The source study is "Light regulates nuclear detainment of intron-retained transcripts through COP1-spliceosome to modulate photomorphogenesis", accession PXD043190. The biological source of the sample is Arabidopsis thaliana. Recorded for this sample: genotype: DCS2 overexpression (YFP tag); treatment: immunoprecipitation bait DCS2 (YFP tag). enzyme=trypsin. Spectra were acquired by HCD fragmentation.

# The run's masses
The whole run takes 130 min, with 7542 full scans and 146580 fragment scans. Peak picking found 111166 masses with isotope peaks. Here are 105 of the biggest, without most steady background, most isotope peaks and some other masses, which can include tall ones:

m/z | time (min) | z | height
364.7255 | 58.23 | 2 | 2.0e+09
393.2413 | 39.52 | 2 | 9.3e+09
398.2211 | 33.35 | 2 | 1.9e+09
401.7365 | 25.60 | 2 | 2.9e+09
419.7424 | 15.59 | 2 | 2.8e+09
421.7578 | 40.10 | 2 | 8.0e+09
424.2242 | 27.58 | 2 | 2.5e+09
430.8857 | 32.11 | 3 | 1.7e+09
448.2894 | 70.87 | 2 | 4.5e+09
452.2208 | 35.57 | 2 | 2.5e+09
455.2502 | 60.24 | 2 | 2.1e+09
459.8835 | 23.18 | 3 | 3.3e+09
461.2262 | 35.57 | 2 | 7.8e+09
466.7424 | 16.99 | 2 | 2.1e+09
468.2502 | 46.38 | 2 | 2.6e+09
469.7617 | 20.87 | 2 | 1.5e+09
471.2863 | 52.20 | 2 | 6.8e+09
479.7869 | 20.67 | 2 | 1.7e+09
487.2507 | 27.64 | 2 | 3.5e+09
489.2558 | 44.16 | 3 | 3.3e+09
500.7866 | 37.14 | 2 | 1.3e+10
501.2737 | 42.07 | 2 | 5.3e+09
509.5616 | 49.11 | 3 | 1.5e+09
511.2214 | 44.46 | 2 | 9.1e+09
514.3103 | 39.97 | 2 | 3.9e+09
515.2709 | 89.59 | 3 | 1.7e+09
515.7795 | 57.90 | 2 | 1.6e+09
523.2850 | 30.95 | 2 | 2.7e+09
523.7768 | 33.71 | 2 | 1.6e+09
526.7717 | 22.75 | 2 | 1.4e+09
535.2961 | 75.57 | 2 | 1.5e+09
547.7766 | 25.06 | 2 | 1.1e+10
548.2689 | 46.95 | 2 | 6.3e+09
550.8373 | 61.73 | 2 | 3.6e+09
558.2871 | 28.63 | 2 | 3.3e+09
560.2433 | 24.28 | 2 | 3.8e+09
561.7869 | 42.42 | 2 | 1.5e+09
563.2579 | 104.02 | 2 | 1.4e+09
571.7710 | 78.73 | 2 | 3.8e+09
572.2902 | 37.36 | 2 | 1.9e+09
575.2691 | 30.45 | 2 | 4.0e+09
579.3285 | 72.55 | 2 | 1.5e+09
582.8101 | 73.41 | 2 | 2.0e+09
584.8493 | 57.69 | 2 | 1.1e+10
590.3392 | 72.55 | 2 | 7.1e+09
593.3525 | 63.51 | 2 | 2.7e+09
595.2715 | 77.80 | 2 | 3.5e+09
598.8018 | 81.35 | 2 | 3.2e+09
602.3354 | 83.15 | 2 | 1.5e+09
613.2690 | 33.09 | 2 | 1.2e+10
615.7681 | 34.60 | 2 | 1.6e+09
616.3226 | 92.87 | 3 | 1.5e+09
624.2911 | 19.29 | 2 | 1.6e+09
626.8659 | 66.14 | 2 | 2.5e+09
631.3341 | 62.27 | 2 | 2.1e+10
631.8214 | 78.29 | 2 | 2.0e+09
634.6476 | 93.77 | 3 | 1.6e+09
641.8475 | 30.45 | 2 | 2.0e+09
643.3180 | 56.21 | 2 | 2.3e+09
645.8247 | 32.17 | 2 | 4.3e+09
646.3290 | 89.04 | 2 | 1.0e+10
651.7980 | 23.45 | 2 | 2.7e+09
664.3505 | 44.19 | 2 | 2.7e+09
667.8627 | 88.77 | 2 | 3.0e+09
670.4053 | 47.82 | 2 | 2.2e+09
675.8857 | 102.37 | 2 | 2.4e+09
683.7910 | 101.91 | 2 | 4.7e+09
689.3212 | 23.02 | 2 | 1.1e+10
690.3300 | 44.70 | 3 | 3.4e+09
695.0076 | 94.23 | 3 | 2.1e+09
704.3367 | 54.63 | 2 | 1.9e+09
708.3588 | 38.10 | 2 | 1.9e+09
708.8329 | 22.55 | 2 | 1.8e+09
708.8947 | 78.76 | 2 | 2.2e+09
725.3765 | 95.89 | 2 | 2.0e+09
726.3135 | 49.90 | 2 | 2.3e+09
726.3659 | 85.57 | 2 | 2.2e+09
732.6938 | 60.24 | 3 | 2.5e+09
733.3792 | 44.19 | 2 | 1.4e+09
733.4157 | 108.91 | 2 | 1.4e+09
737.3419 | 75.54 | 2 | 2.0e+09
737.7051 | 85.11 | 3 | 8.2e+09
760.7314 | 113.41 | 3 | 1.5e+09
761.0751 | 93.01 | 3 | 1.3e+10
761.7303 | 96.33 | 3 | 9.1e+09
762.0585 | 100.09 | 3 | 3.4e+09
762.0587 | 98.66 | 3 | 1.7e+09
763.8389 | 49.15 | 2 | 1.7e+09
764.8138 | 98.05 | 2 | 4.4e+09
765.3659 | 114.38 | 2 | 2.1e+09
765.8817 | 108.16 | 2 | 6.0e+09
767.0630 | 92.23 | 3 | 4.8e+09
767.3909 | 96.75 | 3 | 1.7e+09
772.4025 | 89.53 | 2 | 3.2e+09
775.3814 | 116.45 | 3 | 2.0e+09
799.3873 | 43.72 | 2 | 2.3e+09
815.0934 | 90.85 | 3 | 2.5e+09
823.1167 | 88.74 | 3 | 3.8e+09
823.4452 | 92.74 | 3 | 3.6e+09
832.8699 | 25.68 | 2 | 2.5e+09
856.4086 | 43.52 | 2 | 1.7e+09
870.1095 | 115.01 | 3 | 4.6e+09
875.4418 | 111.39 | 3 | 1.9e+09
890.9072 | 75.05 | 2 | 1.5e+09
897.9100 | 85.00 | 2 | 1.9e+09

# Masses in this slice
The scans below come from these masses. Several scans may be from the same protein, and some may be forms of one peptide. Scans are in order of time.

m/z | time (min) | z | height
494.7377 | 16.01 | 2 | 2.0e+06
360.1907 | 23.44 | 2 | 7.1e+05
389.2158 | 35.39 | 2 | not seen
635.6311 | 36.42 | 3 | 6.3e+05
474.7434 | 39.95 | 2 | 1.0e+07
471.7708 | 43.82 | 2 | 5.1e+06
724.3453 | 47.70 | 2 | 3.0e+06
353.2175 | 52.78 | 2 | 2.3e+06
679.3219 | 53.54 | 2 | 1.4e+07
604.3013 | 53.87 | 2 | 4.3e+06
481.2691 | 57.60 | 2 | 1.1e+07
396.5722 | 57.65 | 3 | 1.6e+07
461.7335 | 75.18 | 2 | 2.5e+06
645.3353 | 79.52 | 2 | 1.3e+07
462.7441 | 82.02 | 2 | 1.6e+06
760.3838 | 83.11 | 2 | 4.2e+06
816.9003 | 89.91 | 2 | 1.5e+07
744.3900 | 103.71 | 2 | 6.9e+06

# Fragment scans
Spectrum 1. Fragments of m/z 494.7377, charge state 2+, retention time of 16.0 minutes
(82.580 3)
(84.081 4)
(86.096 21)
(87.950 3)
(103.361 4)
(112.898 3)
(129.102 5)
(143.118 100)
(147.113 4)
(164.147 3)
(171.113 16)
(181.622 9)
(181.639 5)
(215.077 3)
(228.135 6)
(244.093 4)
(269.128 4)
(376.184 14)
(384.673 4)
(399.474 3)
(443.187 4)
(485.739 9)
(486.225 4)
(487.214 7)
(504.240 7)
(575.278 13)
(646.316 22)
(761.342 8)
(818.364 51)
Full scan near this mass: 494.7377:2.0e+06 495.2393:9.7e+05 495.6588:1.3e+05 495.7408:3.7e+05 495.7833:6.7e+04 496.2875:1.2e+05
Fragment annotation:
| m/z | ion |
|---|---|
| 147.11 | y1 +K |
| 376.18 | y3 +ND |
| 504.24 | y4 +Q |
| 575.28 | y5 +A |
| 646.32 | y6 +A |
| 761.34 | y7 +D |
| 818.36 | y8 +G |
| 171.11 | b2 +GI |
| 228.14 | b3 +G |
| 129.10 | y1-18 |
| 487.21 | y4-17 |
| 143.12 | a2 |
| 486.23 | prec-17^2 |
| 244.09 | int GDA |
| 84.08 | immonium K-17 |
| 86.10 | immonium L/I |
Plausible peptides: {"GIGDAAQNDK": "99%"}

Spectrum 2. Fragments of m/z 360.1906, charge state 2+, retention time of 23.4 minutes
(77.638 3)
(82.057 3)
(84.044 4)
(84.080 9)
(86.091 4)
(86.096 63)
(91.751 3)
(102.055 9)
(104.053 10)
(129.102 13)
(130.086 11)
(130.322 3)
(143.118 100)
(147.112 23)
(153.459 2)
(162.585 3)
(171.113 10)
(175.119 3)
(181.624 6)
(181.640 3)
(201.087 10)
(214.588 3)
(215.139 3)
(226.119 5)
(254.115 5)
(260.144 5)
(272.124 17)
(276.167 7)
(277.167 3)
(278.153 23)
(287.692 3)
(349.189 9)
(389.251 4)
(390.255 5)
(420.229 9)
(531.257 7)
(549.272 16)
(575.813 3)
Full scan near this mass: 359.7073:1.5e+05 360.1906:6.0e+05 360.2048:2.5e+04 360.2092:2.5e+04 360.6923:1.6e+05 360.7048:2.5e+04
Fragment annotation:
| m/z | ion |
|---|---|
| 147.11 | y1 +K |
| 278.15 | y2 +M |
| 349.19 | y3 +A |
| 420.23 | y4 +A |
| 549.27 | y5 +E |
| 171.11 | b2 +GL |
| 129.10 | y1-18 |
| 130.09 | y1-17 |
| 260.14 | y2-18 |
| 531.26 | y5-18 |
| 143.12 | a2 |
| 201.09 | int EA |
| 254.12 | int EAA-18 |
| 272.12 | int EAA |
| 84.04 | immonium E-18 |
| 84.08 | immonium K-17 |
| 86.10 | immonium L/I |
| 102.06 | immonium E |
| 104.05 | immonium M |
Plausible peptides: {"GLEAAMK": "99%"}

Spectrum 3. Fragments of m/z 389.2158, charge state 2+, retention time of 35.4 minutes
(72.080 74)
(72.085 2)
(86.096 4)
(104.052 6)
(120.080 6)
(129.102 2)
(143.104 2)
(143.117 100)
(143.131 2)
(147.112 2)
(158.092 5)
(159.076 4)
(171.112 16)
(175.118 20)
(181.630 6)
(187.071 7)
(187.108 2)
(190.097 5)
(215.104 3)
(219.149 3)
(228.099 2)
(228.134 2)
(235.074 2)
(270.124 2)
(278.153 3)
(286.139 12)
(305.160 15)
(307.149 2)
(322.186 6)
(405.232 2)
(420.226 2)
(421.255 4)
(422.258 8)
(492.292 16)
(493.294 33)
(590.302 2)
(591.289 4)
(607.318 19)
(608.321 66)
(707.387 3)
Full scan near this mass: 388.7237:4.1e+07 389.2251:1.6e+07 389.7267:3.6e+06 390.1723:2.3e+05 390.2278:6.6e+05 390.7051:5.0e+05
Fragment annotation:
| m/z | ion |
|---|---|
| 175.12 | y1 +R |
| 322.19 | y2 +F |
| 421.26 | y3 +V |
| 492.29 | y4 +A |
| 607.32 | y5 +D |
| 171.11 | b2 +AV |
| 286.14 | b3 +D |
| 158.09 | y1-17 |
| 305.16 | y2-17 |
| 143.12 | a2 |
| 159.08 | int DA-28 |
| 187.07 | int DA |
| 187.11 | int VD-28 |
| 215.10 | int VD |
| 72.08 | immonium V |
| 120.08 | immonium F |
Plausible peptides: {"AVDAVFR": "98%"}

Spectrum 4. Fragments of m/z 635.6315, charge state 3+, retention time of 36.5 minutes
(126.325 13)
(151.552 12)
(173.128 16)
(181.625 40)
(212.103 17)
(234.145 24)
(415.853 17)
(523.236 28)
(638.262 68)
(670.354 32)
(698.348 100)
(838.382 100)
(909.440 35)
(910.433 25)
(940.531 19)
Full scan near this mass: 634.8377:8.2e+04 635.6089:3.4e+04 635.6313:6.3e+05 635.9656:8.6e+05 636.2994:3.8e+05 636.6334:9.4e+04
Fragment annotation:
| m/z | ion |
|---|---|
| 234.15 | y2 +SK |
| 523.24 | y5 +SSD |
| 638.26 | y6 +D |
| 838.38 | y8 +SL |
| 698.35 | b6 |
| 909.44 | b8 +PN |
| 670.35 | a6 |
| 212.10 | int PN |
Plausible peptides: {"SEDRPLPNSASLDSSDSK": "90%"}

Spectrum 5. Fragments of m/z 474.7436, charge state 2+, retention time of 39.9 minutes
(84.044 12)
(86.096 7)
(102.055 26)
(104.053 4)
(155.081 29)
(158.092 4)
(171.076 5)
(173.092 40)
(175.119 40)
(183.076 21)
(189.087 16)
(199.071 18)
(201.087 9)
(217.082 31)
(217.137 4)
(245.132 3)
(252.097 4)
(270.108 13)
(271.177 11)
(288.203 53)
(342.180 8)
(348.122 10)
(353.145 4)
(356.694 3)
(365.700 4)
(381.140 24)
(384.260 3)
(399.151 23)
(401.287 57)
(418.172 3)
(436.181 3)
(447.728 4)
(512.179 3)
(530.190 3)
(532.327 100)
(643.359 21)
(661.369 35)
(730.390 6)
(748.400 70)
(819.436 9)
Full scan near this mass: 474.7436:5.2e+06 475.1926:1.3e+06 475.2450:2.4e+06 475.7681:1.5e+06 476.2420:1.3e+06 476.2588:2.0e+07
Fragment annotation:
| m/z | ion |
|---|---|
| 175.12 | y1 +R |
| 288.20 | y2 +L |
| 401.29 | y3 +I |
| 532.33 | y4 +M |
| 661.37 | y5 +E |
| 748.40 | y6 +S |
| 819.44 | y7 +A |
| 201.09 | b2 +EA |
| 158.09 | y1-17 |
| 271.18 | y2-17 |
| 384.26 | y3-17 |
| 643.36 | y5-18 |
| 730.39 | y6-18 |
| 365.70 | y6-18^2 |
| 183.08 | b2-18 |
| 270.11 | b3-18 |
| 399.15 | b4-18 |
| 530.19 | b5-18 |
| 102.06 | a1 |
| 173.09 | a2 |
| 189.09 | int SE-28 |
| 199.07 | int SE-18 |
| 217.08 | int SE |
| 217.14 | int MI-28 |
| 245.13 | int MI |
| 348.12 | int SEM |
| 84.04 | immonium E-18 |
| 86.10 | immonium L/I |
| 104.05 | immonium M |
Plausible peptides: {"EASEMILR": "99%"}

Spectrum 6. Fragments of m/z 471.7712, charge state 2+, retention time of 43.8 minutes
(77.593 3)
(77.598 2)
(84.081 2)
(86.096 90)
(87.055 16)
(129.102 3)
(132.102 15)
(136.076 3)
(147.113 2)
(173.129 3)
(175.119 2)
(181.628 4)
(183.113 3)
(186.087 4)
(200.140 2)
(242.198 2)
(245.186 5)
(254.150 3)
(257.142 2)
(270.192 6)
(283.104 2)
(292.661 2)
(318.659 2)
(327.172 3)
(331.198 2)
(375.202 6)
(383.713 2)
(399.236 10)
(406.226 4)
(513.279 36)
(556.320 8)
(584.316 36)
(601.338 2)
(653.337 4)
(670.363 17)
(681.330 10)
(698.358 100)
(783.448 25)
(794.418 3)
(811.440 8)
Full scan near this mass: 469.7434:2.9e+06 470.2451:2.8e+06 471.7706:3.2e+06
Fragment annotation:
| m/z | ion |
|---|---|
| 132.10 | y1 +L |
| 245.19 | y2 +I |
| 270.19 | b2 +RI |
| 399.24 | b3 +E |
| 513.28 | b4 +N |
| 257.14 | b4^2 |
| 584.32 | b5 +A |
| 292.66 | b5^2 |
| 698.36 | b6 +N |
| 811.44 | b7 +I |
| 406.23 | b7^2 |
| 681.33 | b6-17 |
| 794.42 | b7-17 |
| 242.20 | a2 |
| 556.32 | a5 |
| 670.36 | a6 |
| 783.45 | a7 |
| 186.09 | int NA |
| 86.10 | immonium L/I |
| 87.06 | immonium N |
Plausible peptides: {"RIENANIL": "99%"}

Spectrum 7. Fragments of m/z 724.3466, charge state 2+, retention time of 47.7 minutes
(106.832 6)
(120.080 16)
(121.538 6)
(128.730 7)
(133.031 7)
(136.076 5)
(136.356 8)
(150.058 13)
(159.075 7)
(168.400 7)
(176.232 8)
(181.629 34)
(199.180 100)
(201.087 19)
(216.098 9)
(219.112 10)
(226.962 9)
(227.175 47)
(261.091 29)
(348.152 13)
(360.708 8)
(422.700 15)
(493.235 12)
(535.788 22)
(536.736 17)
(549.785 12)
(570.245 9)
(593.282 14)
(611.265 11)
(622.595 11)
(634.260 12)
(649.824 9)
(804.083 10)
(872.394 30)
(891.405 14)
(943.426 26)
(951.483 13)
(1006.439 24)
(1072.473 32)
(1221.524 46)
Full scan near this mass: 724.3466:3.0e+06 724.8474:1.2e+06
Fragment annotation:
| m/z | ion |
|---|---|
| 150.06 | y1 +M |
| 634.26 | y5 |
| 891.41 | y7 +KE |
| 1006.44 | y8 +D |
| 1221.52 | y10 +SQ |
| 611.27 | y10^2 |
| 227.18 | b2 +IL |
| 951.48 | b8 |
| 549.79 | b9^2 +F |
| 649.82 | b11^2 +AE |
| 261.09 | y2-18 |
| 199.18 | a2 |
| 201.09 | int AE |
| 216.10 | int SQ |
| 219.11 | int FA |
| 120.08 | immonium F |
Plausible peptides: {"ILSQDKEHFAEM": "99%"}

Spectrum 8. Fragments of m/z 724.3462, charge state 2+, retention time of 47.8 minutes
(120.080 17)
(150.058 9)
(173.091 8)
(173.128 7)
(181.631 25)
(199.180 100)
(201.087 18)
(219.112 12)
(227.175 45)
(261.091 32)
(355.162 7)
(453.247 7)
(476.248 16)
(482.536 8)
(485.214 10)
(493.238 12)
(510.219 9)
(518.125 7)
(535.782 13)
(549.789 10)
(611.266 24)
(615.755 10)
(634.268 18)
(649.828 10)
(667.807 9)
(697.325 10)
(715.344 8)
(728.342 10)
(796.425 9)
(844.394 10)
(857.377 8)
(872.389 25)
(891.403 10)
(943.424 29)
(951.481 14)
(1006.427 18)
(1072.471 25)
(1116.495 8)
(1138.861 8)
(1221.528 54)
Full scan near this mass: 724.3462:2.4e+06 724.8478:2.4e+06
Same precursor as scan 7 and at about the same time. Recurring here: that scan's b9^2, b11^2, y1, y5, y7, y8, y10 and y10^2.
Fragment annotation:
| m/z | ion |
|---|---|
| 150.06 | y1 +M |
| 634.27 | y5 |
| 891.40 | y7 +KE |
| 1006.43 | y8 +D |
| 1221.53 | y10 +SQ |
| 611.27 | y10^2 |
| 667.81 | y11^2 +L |
| 227.18 | b2 +IL |
| 951.48 | b8 |
| 476.25 | b8^2 |
| 549.79 | b9^2 +F |
| 649.83 | b11^2 +AE |
| 261.09 | y2-18 |
| 1116.50 | y9-18 |
| 796.43 | b7-18 |
| 199.18 | a2 |
| 715.34 | prec-18^2 |
| 173.09 | int AE-28 |
| 201.09 | int AE |
| 219.11 | int FA |
| 485.21 | int EHFA |
| 120.08 | immonium F |
Plausible peptides: {"ILSQDKEHFAEM": "99%"}

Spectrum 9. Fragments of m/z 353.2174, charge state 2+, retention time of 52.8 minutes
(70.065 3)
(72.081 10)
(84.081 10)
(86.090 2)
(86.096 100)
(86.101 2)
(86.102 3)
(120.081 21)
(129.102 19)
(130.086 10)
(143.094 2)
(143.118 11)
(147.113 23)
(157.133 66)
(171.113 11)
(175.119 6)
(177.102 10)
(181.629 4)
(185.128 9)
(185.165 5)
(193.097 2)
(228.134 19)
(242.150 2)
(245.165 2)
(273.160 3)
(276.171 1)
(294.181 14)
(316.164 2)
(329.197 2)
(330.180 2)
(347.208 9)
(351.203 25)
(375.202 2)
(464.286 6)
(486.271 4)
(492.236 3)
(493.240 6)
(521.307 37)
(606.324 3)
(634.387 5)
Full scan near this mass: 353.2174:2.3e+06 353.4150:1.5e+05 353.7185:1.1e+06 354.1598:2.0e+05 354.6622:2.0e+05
Fragment annotation:
| m/z | ion |
|---|---|
| 147.11 | y1 +K |
| 294.18 | y2 +F |
| 351.20 | y3 +G |
| 464.29 | y4 +L |
| 521.31 | y5 +G |
| 634.39 | y6 +L |
| 185.13 | b2 +AL |
| 242.15 | b3 +G |
| 129.10 | y1-18 |
| 130.09 | y1-17 |
| 276.17 | y2-18 |
| 157.13 | a2 |
| 143.12 | int LG-28 |
| 171.11 | int LG |
| 228.13 | int GLG |
| 375.20 | int GLGF |
| 84.08 | immonium K-17 |
| 86.10 | immonium L/I |
| 120.08 | immonium F |
Plausible peptides: {"ALGLGFK": "99%"}

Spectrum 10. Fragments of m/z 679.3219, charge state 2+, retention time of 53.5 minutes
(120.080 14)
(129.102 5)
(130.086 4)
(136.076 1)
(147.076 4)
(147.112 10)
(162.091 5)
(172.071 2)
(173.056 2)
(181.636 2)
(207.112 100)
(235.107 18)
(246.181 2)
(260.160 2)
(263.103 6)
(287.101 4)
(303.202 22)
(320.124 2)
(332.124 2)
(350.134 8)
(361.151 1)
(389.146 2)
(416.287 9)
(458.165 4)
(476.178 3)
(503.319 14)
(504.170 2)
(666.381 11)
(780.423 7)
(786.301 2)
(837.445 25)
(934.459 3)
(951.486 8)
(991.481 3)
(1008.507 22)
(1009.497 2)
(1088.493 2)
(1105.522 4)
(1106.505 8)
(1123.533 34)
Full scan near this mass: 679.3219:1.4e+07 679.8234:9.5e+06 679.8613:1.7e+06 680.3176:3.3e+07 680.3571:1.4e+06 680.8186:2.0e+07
Fragment annotation:
| m/z | ion |
|---|---|
| 147.11 | y1 +K |
| 246.18 | y2 +V |
| 303.20 | y3 +G |
| 416.29 | y4 +I |
| 503.32 | y5 +S |
| 666.38 | y6 +Y |
| 780.42 | y7 +N |
| 837.45 | y8 +G |
| 951.49 | y9 +N |
| 1008.51 | y10 +G |
| 1123.53 | y11 +D |
| 235.11 | b2 +SF |
| 350.13 | b3 +D |
| 129.10 | y1-18 |
| 130.09 | y1-17 |
| 934.46 | y9-17 |
| 991.48 | y10-17 |
| 1105.52 | y11-18 |
| 1106.51 | y11-17 |
| 332.12 | b3-18 |
| 389.15 | b4-18 |
| 504.17 | b5-17 |
| 207.11 | a2 |
| 172.07 | int GN |
| 173.06 | int DG |
| 263.10 | int FD |
| 287.10 | int DGN |
| 320.12 | int FDG |
| 120.08 | immonium F |
| 136.08 | immonium Y |
Plausible peptides: {"SFDGNGNYSIGVK": "99%"}

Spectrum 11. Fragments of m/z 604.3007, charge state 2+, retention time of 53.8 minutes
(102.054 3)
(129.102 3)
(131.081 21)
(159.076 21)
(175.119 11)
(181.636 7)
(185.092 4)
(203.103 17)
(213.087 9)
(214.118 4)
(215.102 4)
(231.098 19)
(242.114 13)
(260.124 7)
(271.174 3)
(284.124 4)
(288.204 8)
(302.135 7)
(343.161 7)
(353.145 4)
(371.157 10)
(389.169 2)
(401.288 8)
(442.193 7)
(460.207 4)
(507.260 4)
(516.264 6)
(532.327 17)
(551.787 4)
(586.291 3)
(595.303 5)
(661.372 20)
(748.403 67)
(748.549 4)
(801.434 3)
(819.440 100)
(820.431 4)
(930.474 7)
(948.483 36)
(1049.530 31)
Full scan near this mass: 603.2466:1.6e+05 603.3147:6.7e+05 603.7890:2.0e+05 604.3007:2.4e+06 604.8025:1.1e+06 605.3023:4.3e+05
Against scan 5, the neutral mass is about 259.11 Da heavier. Recurring here: scan 5's y1, y2, y3, y4, y5, y6 and y7. Shifted by that mass: scan 5's b2 to 460.21 (b5 here).
Fragment annotation:
| m/z | ion |
|---|---|
| 175.12 | y1 +R |
| 288.20 | y2 +L |
| 401.29 | y3 +I |
| 532.33 | y4 +M |
| 661.37 | y5 +E |
| 748.40 | y6 +S |
| 819.44 | y7 +A |
| 948.48 | y8 +E |
| 1049.53 | y9 +T |
| 159.08 | b2 +SA |
| 260.12 | b3 +T |
| 389.17 | b4 +E |
| 460.21 | b5 +A |
| 271.17 | y2-17 |
| 801.43 | y7-18 |
| 930.47 | y8-18 |
| 516.26 | y9-18^2 |
| 551.79 | y10-18^2 |
| 242.11 | b3-18 |
| 371.16 | b4-18 |
| 442.19 | b5-18 |
| 131.08 | a2 |
| 595.30 | prec-18^2 |
| 203.10 | int TE-28 |
| 213.09 | int TE-18 |
| 231.10 | int TE |
| 284.12 | int ATE-18 |
| 302.14 | int ATE |
| 102.05 | immonium E |
Plausible peptides: {"SATEASEMILR": "99%"}

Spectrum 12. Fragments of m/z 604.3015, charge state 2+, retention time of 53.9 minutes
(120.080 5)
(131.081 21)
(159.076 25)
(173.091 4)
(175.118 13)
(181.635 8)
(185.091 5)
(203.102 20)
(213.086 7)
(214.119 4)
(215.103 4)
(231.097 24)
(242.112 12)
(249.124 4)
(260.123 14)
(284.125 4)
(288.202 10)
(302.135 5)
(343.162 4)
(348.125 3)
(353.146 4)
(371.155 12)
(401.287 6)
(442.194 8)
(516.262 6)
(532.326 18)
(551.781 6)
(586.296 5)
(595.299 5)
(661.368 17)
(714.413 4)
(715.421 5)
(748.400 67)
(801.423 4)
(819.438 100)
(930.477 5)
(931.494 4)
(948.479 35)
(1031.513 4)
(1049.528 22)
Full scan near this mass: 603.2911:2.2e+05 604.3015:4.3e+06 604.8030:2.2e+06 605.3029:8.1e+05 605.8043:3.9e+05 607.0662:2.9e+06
The same precursor as scan 11 and at about the same time. The peaks in common include that scan's y2, y3, y4, y5, y6, y7, y8 and y9.
Fragment annotation:
| m/z | ion |
|---|---|
| 175.12 | y1 +R |
| 288.20 | y2 +L |
| 401.29 | y3 +I |
| 532.33 | y4 +M |
| 661.37 | y5 +E |
| 748.40 | y6 +S |
| 819.44 | y7 +A |
| 948.48 | y8 +E |
| 1049.53 | y9 +T |
| 159.08 | b2 +SA |
| 260.12 | b3 +T |
| 801.42 | y7-18 |
| 930.48 | y8-18 |
| 1031.51 | y9-18 |
| 516.26 | y9-18^2 |
| 551.78 | y10-18^2 |
| 242.11 | b3-18 |
| 371.16 | b4-18 |
| 442.19 | b5-18 |
| 131.08 | a2 |
| 595.30 | prec-18^2 |
| 173.09 | int AT |
| 203.10 | int TE-28 |
| 213.09 | int TE-18 |
| 231.10 | int TE |
| 284.13 | int ATE-18 |
| 302.14 | int ATE |
Plausible peptides: {"SATEASEMILR": "99%"}

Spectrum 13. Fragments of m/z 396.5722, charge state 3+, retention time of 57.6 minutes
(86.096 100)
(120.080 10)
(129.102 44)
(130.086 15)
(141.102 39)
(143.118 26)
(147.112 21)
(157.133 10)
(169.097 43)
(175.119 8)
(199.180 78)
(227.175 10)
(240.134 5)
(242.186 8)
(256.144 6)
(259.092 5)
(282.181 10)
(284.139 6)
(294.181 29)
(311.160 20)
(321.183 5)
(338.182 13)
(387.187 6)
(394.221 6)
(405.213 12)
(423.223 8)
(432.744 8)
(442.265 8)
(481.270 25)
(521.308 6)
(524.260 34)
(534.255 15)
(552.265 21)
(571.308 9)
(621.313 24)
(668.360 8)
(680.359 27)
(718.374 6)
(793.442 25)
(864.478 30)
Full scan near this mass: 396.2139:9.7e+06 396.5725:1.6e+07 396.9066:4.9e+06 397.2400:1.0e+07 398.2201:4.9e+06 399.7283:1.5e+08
Fragment annotation:
| m/z | ion |
|---|---|
| 147.11 | y1 +K |
| 294.18 | y2 +F |
| 423.22 | y3 +E |
| 552.27 | y4 +E |
| 680.36 | y5 +K |
| 793.44 | y6 +L |
| 864.48 | y7 +A |
| 432.74 | y7^2 |
| 481.27 | y8^2 +P |
| 321.18 | y8^3 |
| 227.18 | b2 +II |
| 129.10 | y1-18 |
| 130.09 | y1-17 |
| 405.21 | y3-18 |
| 534.26 | y4-18 |
| 199.18 | a2 |
| 141.10 | int PA-28 |
| 169.10 | int PA |
| 242.19 | int LK |
| 259.09 | int EE |
| 282.18 | int IPA |
| 387.19 | int KEE |
| 442.27 | int ALKE |
| 668.36 | int PALKEE |
| 86.10 | immonium L/I |
| 120.08 | immonium F |
Plausible peptides: {"IIPALKEEFK": "99%"}

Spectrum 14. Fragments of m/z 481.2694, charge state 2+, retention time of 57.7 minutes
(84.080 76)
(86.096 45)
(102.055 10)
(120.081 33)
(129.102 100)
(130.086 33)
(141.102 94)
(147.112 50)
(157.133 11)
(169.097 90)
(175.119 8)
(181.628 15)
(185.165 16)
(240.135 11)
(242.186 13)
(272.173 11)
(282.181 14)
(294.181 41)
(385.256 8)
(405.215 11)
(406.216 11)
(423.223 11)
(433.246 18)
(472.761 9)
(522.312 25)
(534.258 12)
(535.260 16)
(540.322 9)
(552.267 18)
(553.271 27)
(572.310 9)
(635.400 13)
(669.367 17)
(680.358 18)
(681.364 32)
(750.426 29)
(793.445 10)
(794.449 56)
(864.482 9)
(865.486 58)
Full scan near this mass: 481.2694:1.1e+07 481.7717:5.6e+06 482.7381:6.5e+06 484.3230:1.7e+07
Relative to scan 13, this peptide measures about 226.17 Da lighter. Recurring here: scan 13's y1, y2, y3, y4, y5, y6 and y7.
Fragment annotation:
| m/z | ion |
|---|---|
| 147.11 | y1 +K |
| 294.18 | y2 +F |
| 423.22 | y3 +E |
| 552.27 | y4 +E |
| 680.36 | y5 +K |
| 793.45 | y6 +L |
| 864.48 | y7 +A |
| 169.10 | b2 +PA |
| 282.18 | b3 +L |
| 129.10 | y1-18 |
| 130.09 | y1-17 |
| 405.22 | y3-18 |
| 534.26 | y4-18 |
| 141.10 | a2 |
| 472.76 | prec-17^2 |
| 242.19 | int LK |
| 84.08 | immonium K-17 |
| 86.10 | immonium L/I |
| 102.06 | immonium E |
| 120.08 | immonium F |
Plausible peptides: {"PALKEEFK": "99%"}

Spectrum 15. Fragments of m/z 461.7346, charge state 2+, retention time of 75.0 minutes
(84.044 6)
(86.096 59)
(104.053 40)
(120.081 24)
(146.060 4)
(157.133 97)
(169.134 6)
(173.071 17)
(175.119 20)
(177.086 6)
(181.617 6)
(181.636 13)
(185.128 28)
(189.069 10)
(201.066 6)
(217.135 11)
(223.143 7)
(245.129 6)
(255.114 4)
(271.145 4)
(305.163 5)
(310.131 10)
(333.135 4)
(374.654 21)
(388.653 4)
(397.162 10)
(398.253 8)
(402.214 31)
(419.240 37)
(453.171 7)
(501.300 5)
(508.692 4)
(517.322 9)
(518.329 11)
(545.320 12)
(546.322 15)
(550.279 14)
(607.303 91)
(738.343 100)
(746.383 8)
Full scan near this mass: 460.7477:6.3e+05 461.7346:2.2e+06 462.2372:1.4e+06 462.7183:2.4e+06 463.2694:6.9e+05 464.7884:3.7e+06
Fragment annotation:
| m/z | ion |
|---|---|
| 175.12 | y1 +R |
| 419.24 | y3 +PF |
| 550.28 | y4 +M |
| 607.30 | y5 +G |
| 738.34 | y6 +M |
| 185.13 | b2 +AL |
| 305.16 | y2-17 |
| 402.21 | y3-17 |
| 157.13 | a2 |
| 189.07 | int MG |
| 217.14 | int PF-28 |
| 245.13 | int PF |
| 86.10 | immonium L/I |
| 104.05 | immonium M |
| 120.08 | immonium F |
Plausible peptides: {"ALMGMPFR": "99%"}

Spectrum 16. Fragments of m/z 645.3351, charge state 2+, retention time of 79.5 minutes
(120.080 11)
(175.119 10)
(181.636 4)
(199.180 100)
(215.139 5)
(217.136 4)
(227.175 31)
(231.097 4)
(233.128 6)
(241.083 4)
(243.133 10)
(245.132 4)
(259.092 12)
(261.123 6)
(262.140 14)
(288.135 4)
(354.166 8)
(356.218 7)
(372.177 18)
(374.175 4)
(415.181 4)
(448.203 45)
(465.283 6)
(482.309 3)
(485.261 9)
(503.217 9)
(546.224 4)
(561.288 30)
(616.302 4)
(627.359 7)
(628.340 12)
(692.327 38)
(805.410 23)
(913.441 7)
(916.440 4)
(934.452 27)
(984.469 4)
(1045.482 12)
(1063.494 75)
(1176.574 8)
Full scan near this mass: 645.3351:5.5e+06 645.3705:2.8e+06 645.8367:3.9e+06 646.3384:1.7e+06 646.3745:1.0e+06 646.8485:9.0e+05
Fragment annotation:
| m/z | ion |
|---|---|
| 262.14 | y2 +DK |
| 448.20 | y4 +GE |
| 561.29 | y5 +I |
| 692.33 | y6 +M |
| 805.41 | y7 +I |
| 934.45 | y8 +E |
| 1063.49 | y9 +E |
| 1176.57 | y10 +I |
| 227.18 | b2 +LI |
| 356.22 | b3 +E |
| 485.26 | b4 +E |
| 916.44 | y8-18 |
| 1045.48 | y9-18 |
| 199.18 | a2 |
| 215.14 | int IE-28 |
| 217.14 | int IM-28 |
| 231.10 | int EE-28 |
| 241.08 | int EE-18 |
| 243.13 | int IE |
| 245.13 | int IM |
| 259.09 | int EE |
| 354.17 | int IEE-18 |
| 372.18 | int IEE |
| 374.18 | int EIM |
| 415.18 | int IGED |
| 503.22 | int EEIM |
Plausible peptides: {"LIEEIMIGEDK": "99%"}

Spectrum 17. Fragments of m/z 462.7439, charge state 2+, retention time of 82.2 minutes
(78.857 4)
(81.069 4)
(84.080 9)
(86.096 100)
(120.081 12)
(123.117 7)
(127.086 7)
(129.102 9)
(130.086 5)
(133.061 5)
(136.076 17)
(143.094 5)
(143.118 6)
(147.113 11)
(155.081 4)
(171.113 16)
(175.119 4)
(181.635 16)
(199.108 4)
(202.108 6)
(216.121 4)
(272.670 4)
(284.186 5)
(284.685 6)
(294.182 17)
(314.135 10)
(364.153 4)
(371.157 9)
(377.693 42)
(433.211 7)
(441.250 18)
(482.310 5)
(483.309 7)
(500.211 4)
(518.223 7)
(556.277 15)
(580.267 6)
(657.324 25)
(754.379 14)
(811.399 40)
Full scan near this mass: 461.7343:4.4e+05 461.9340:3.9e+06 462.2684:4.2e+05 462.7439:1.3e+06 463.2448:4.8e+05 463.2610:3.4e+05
Fragment annotation:
| m/z | ion |
|---|---|
| 147.11 | y1 +K |
| 294.18 | y2 +F |
| 441.25 | y3 +F |
| 556.28 | y4 +D |
| 657.32 | y5 +T |
| 754.38 | y6 +P |
| 377.69 | y6^2 |
| 811.40 | y7 +G |
| 171.11 | b2 +IG |
| 129.10 | y1-18 |
| 130.09 | y1-17 |
| 143.12 | a2 |
| 127.09 | int GP-28 |
| 155.08 | int GP |
| 199.11 | int PT |
| 314.14 | int PTD |
| 364.15 | int TDF |
| 371.16 | int GPTD |
| 84.08 | immonium K-17 |
| 86.10 | immonium L/I |
| 120.08 | immonium F |
Plausible peptides: {"IGPTDFFK": "99%"}

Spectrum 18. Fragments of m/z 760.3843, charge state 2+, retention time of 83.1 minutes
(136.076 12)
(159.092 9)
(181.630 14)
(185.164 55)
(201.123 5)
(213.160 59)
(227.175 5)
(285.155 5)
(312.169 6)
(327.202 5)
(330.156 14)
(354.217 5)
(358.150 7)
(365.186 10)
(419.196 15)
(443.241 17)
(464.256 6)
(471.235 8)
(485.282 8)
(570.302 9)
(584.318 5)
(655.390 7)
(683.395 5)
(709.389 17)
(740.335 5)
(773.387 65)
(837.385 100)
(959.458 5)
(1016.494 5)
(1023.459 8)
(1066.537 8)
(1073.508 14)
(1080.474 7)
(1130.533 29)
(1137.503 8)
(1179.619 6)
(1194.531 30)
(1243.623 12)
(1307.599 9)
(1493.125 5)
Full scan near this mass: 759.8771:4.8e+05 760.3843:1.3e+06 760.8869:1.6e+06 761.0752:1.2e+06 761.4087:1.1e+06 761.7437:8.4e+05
Fragment annotation:
| m/z | ion |
|---|---|
| 365.19 | y3 +M(+15.99)AK |
| 464.26 | y4 +V |
| 740.34 | y6 +EM(+15.99) |
| 837.39 | y7 +P |
| 419.20 | y7^2 |
| 1023.46 | y8 +W |
| 1080.47 | y9 +G |
| 1137.50 | y10 +G |
| 1194.53 | y11 +G |
| 1307.60 | y12 +L |
| 213.16 | b2 +VL |
| 683.40 | b7 |
| 201.12 | y2-17 |
| 773.39 | y7-64 |
| 1016.49 | y9-64 |
| 1073.51 | y10-64 |
| 1130.53 | y11-64 |
| 1243.62 | y12-64 |
| 185.16 | a2 |
| 655.39 | a7 |
| 227.18 | int LL |
| 285.16 | int LGGG |
| 358.15 | int GGGW |
| 159.09 | immonium W |
Plausible peptides: {"VLLGGGWPEM(+15.99)VM(+15.99)AK": "99%"}

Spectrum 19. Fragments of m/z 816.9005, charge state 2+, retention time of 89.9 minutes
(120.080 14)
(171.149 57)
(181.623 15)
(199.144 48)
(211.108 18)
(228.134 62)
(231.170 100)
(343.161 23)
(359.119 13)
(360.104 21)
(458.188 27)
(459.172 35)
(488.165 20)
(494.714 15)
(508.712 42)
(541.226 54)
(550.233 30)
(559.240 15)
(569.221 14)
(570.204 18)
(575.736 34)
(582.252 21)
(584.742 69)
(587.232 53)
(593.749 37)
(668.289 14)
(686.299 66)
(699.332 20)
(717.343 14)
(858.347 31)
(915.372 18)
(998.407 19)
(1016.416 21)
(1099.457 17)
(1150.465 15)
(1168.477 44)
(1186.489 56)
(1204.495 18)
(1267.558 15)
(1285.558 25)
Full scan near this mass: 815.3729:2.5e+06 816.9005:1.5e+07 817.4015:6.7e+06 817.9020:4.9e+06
Fragment annotation:
| m/z | ion |
|---|---|
| 231.17 | y2 +VL |
| 228.13 | b2 +VQ |
| 343.16 | b3 +D |
| 458.19 | b4 +D |
| 587.23 | b5 +E |
| 686.30 | b6 +V |
| 858.35 | b8 +GD |
| 915.37 | b9 +G |
| 1016.42 | b10 +T |
| 1204.50 | b12 +TS |
| 211.11 | b2-17 |
| 569.22 | b5-18 |
| 570.20 | b5-17 |
| 668.29 | b6-18 |
| 998.41 | b10-18 |
| 1099.46 | b11-18 |
| 1186.49 | b12-18 |
| 1285.56 | b13-18 |
| 559.24 | a5 |
| 171.15 | int VV-28 |
| 199.14 | int VV |
| 359.12 | int QDD |
| 360.10 | int DDE |
| 459.17 | int DDEV |
| 488.17 | int QDDE |
Plausible peptides: {"VQDDEVGDGTTSVVVL": "99%"}

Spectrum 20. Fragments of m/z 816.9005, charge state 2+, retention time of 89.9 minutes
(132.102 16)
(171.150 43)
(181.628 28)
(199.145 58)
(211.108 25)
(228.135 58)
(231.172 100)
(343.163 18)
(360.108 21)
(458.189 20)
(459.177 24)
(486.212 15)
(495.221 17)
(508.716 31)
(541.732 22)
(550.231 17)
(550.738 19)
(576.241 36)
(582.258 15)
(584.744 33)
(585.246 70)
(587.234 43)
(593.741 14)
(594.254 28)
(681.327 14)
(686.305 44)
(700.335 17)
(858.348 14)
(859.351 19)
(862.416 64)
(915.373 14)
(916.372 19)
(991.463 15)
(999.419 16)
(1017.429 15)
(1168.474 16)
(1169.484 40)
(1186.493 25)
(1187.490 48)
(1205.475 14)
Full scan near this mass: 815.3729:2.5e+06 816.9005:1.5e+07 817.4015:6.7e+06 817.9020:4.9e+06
Same precursor as scan 19 and at about the same time. Recurring here: scan 19's b2, b3, b4, b5, b6, b8, b9 and y2.
Fragment annotation:
| m/z | ion |
|---|---|
| 132.10 | y1 +L |
| 231.17 | y2 +V |
| 228.14 | b2 +VQ |
| 343.16 | b3 +D |
| 458.19 | b4 +D |
| 587.23 | b5 +E |
| 686.31 | b6 +V |
| 858.35 | b8 +GD |
| 915.37 | b9 +G |
| 211.11 | b2-17 |
| 1186.49 | b12-18 |
| 360.11 | int DDE |
| 459.18 | int DDEV |
Plausible peptides: {"VQDDEVGDGTTSVVVL": "99%"}

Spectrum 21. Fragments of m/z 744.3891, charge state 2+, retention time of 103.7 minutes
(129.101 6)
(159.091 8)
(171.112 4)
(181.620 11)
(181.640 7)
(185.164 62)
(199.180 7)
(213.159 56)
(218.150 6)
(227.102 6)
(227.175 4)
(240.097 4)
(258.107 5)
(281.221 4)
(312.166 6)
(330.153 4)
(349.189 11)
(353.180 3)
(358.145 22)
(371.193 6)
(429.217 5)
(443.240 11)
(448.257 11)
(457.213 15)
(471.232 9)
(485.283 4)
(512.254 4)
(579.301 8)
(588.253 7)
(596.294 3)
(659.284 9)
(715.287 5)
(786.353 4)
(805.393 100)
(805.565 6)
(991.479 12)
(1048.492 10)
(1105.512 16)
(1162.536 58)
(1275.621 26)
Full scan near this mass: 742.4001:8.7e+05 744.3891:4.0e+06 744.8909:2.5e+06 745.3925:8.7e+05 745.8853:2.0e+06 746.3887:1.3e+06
Relative to scan 18, the neutral mass is about 31.99 Da lighter. Shared peaks include scan 18's b2. Shifted by that mass: that scan's y7 to 805.39, y8 to 991.48, y9 to 1048.49, y10 to 1105.51, y11 to 1162.54.
Fragment annotation:
| m/z | ion |
|---|---|
| 218.15 | y2 +AK |
| 349.19 | y3 +M |
| 448.26 | y4 +V |
| 579.30 | y5 +M |
| 805.39 | y7 +PE |
| 991.48 | y8 +W |
| 1048.49 | y9 +G |
| 1105.51 | y10 +G |
| 1162.54 | y11 +G |
| 1275.62 | y12 +L |
| 213.16 | b2 +VL |
| 129.10 | y1-18 |
| 185.16 | a2 |
| 171.11 | int LG |
| 199.18 | int LL-28 |
| 227.10 | int PE |
| 227.18 | int LL |
| 358.15 | int PEM |
| 457.21 | int PEMV |
| 588.25 | int PEMVM |
| 659.28 | int PEMVMA |
| 159.09 | immonium W |
Plausible peptides: {"VLLGGGWPEMVMAK": "99%"}

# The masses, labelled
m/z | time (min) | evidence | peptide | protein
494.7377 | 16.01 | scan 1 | GIGDAAQNDK | RPL5
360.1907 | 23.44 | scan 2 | GLEAAMK | RPL5
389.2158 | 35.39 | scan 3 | AVDAVFR | CCT2
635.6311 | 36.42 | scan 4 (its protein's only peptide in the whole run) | SEDRPLPNSASLDSSDSK | TOG domain-containing protein (A0A5S9Y454) (rests on one peptide)
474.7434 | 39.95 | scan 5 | EASEMILR | CCT2
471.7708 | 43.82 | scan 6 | RIENANIL | CCT2
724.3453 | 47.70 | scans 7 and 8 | ILSQDKEHFAEM | CCT2
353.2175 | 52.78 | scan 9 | ALGLGFK | T8L23.23
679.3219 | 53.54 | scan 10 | SFDGNGNYSIGVK | RPL5
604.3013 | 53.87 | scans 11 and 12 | SATEASEMILR | CCT2
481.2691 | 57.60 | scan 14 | PALKEEFK | RPL5
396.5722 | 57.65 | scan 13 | IIPALKEEFK | RPL5
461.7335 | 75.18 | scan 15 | ALMGMPFR | RPL5
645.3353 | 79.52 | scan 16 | LIEEIMIGEDK | CCT2
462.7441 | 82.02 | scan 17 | IGPTDFFK | T8L23.23
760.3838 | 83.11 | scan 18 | VLLGGGWPEM(+15.99)VM(+15.99)AK | CCT2
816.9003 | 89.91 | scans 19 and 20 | VQDDEVGDGTTSVVVL | CCT2
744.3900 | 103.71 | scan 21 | VLLGGGWPEMVMAK | CCT2

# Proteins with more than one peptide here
- Scans 1, 2, 10, 13, 14 and 15: 6 peptides of Large ribosomal subunit protein uL5c (RPL5, O04603). These scans cover residues 67-76, 94-110, 176-188 and 226-233 of its 262 residues.
- Scans 3, 5, 6, 7, 8, 11, 12, 16, 18, 19, 20 and 21: 8 peptides of T-complex protein 1 subunit beta (CCT2, Q940P8). These scans cover residues 85-100, 166-184, 226-233, 343-353, 401-414 and 501-511 of its 527 residues.
- Scans 9 and 17: 2 peptides of Uncharacterized protein T8L23.23 (T8L23.23, Q9FVS7). These scans cover residues 153-160 and 483-489 of its 578 residues.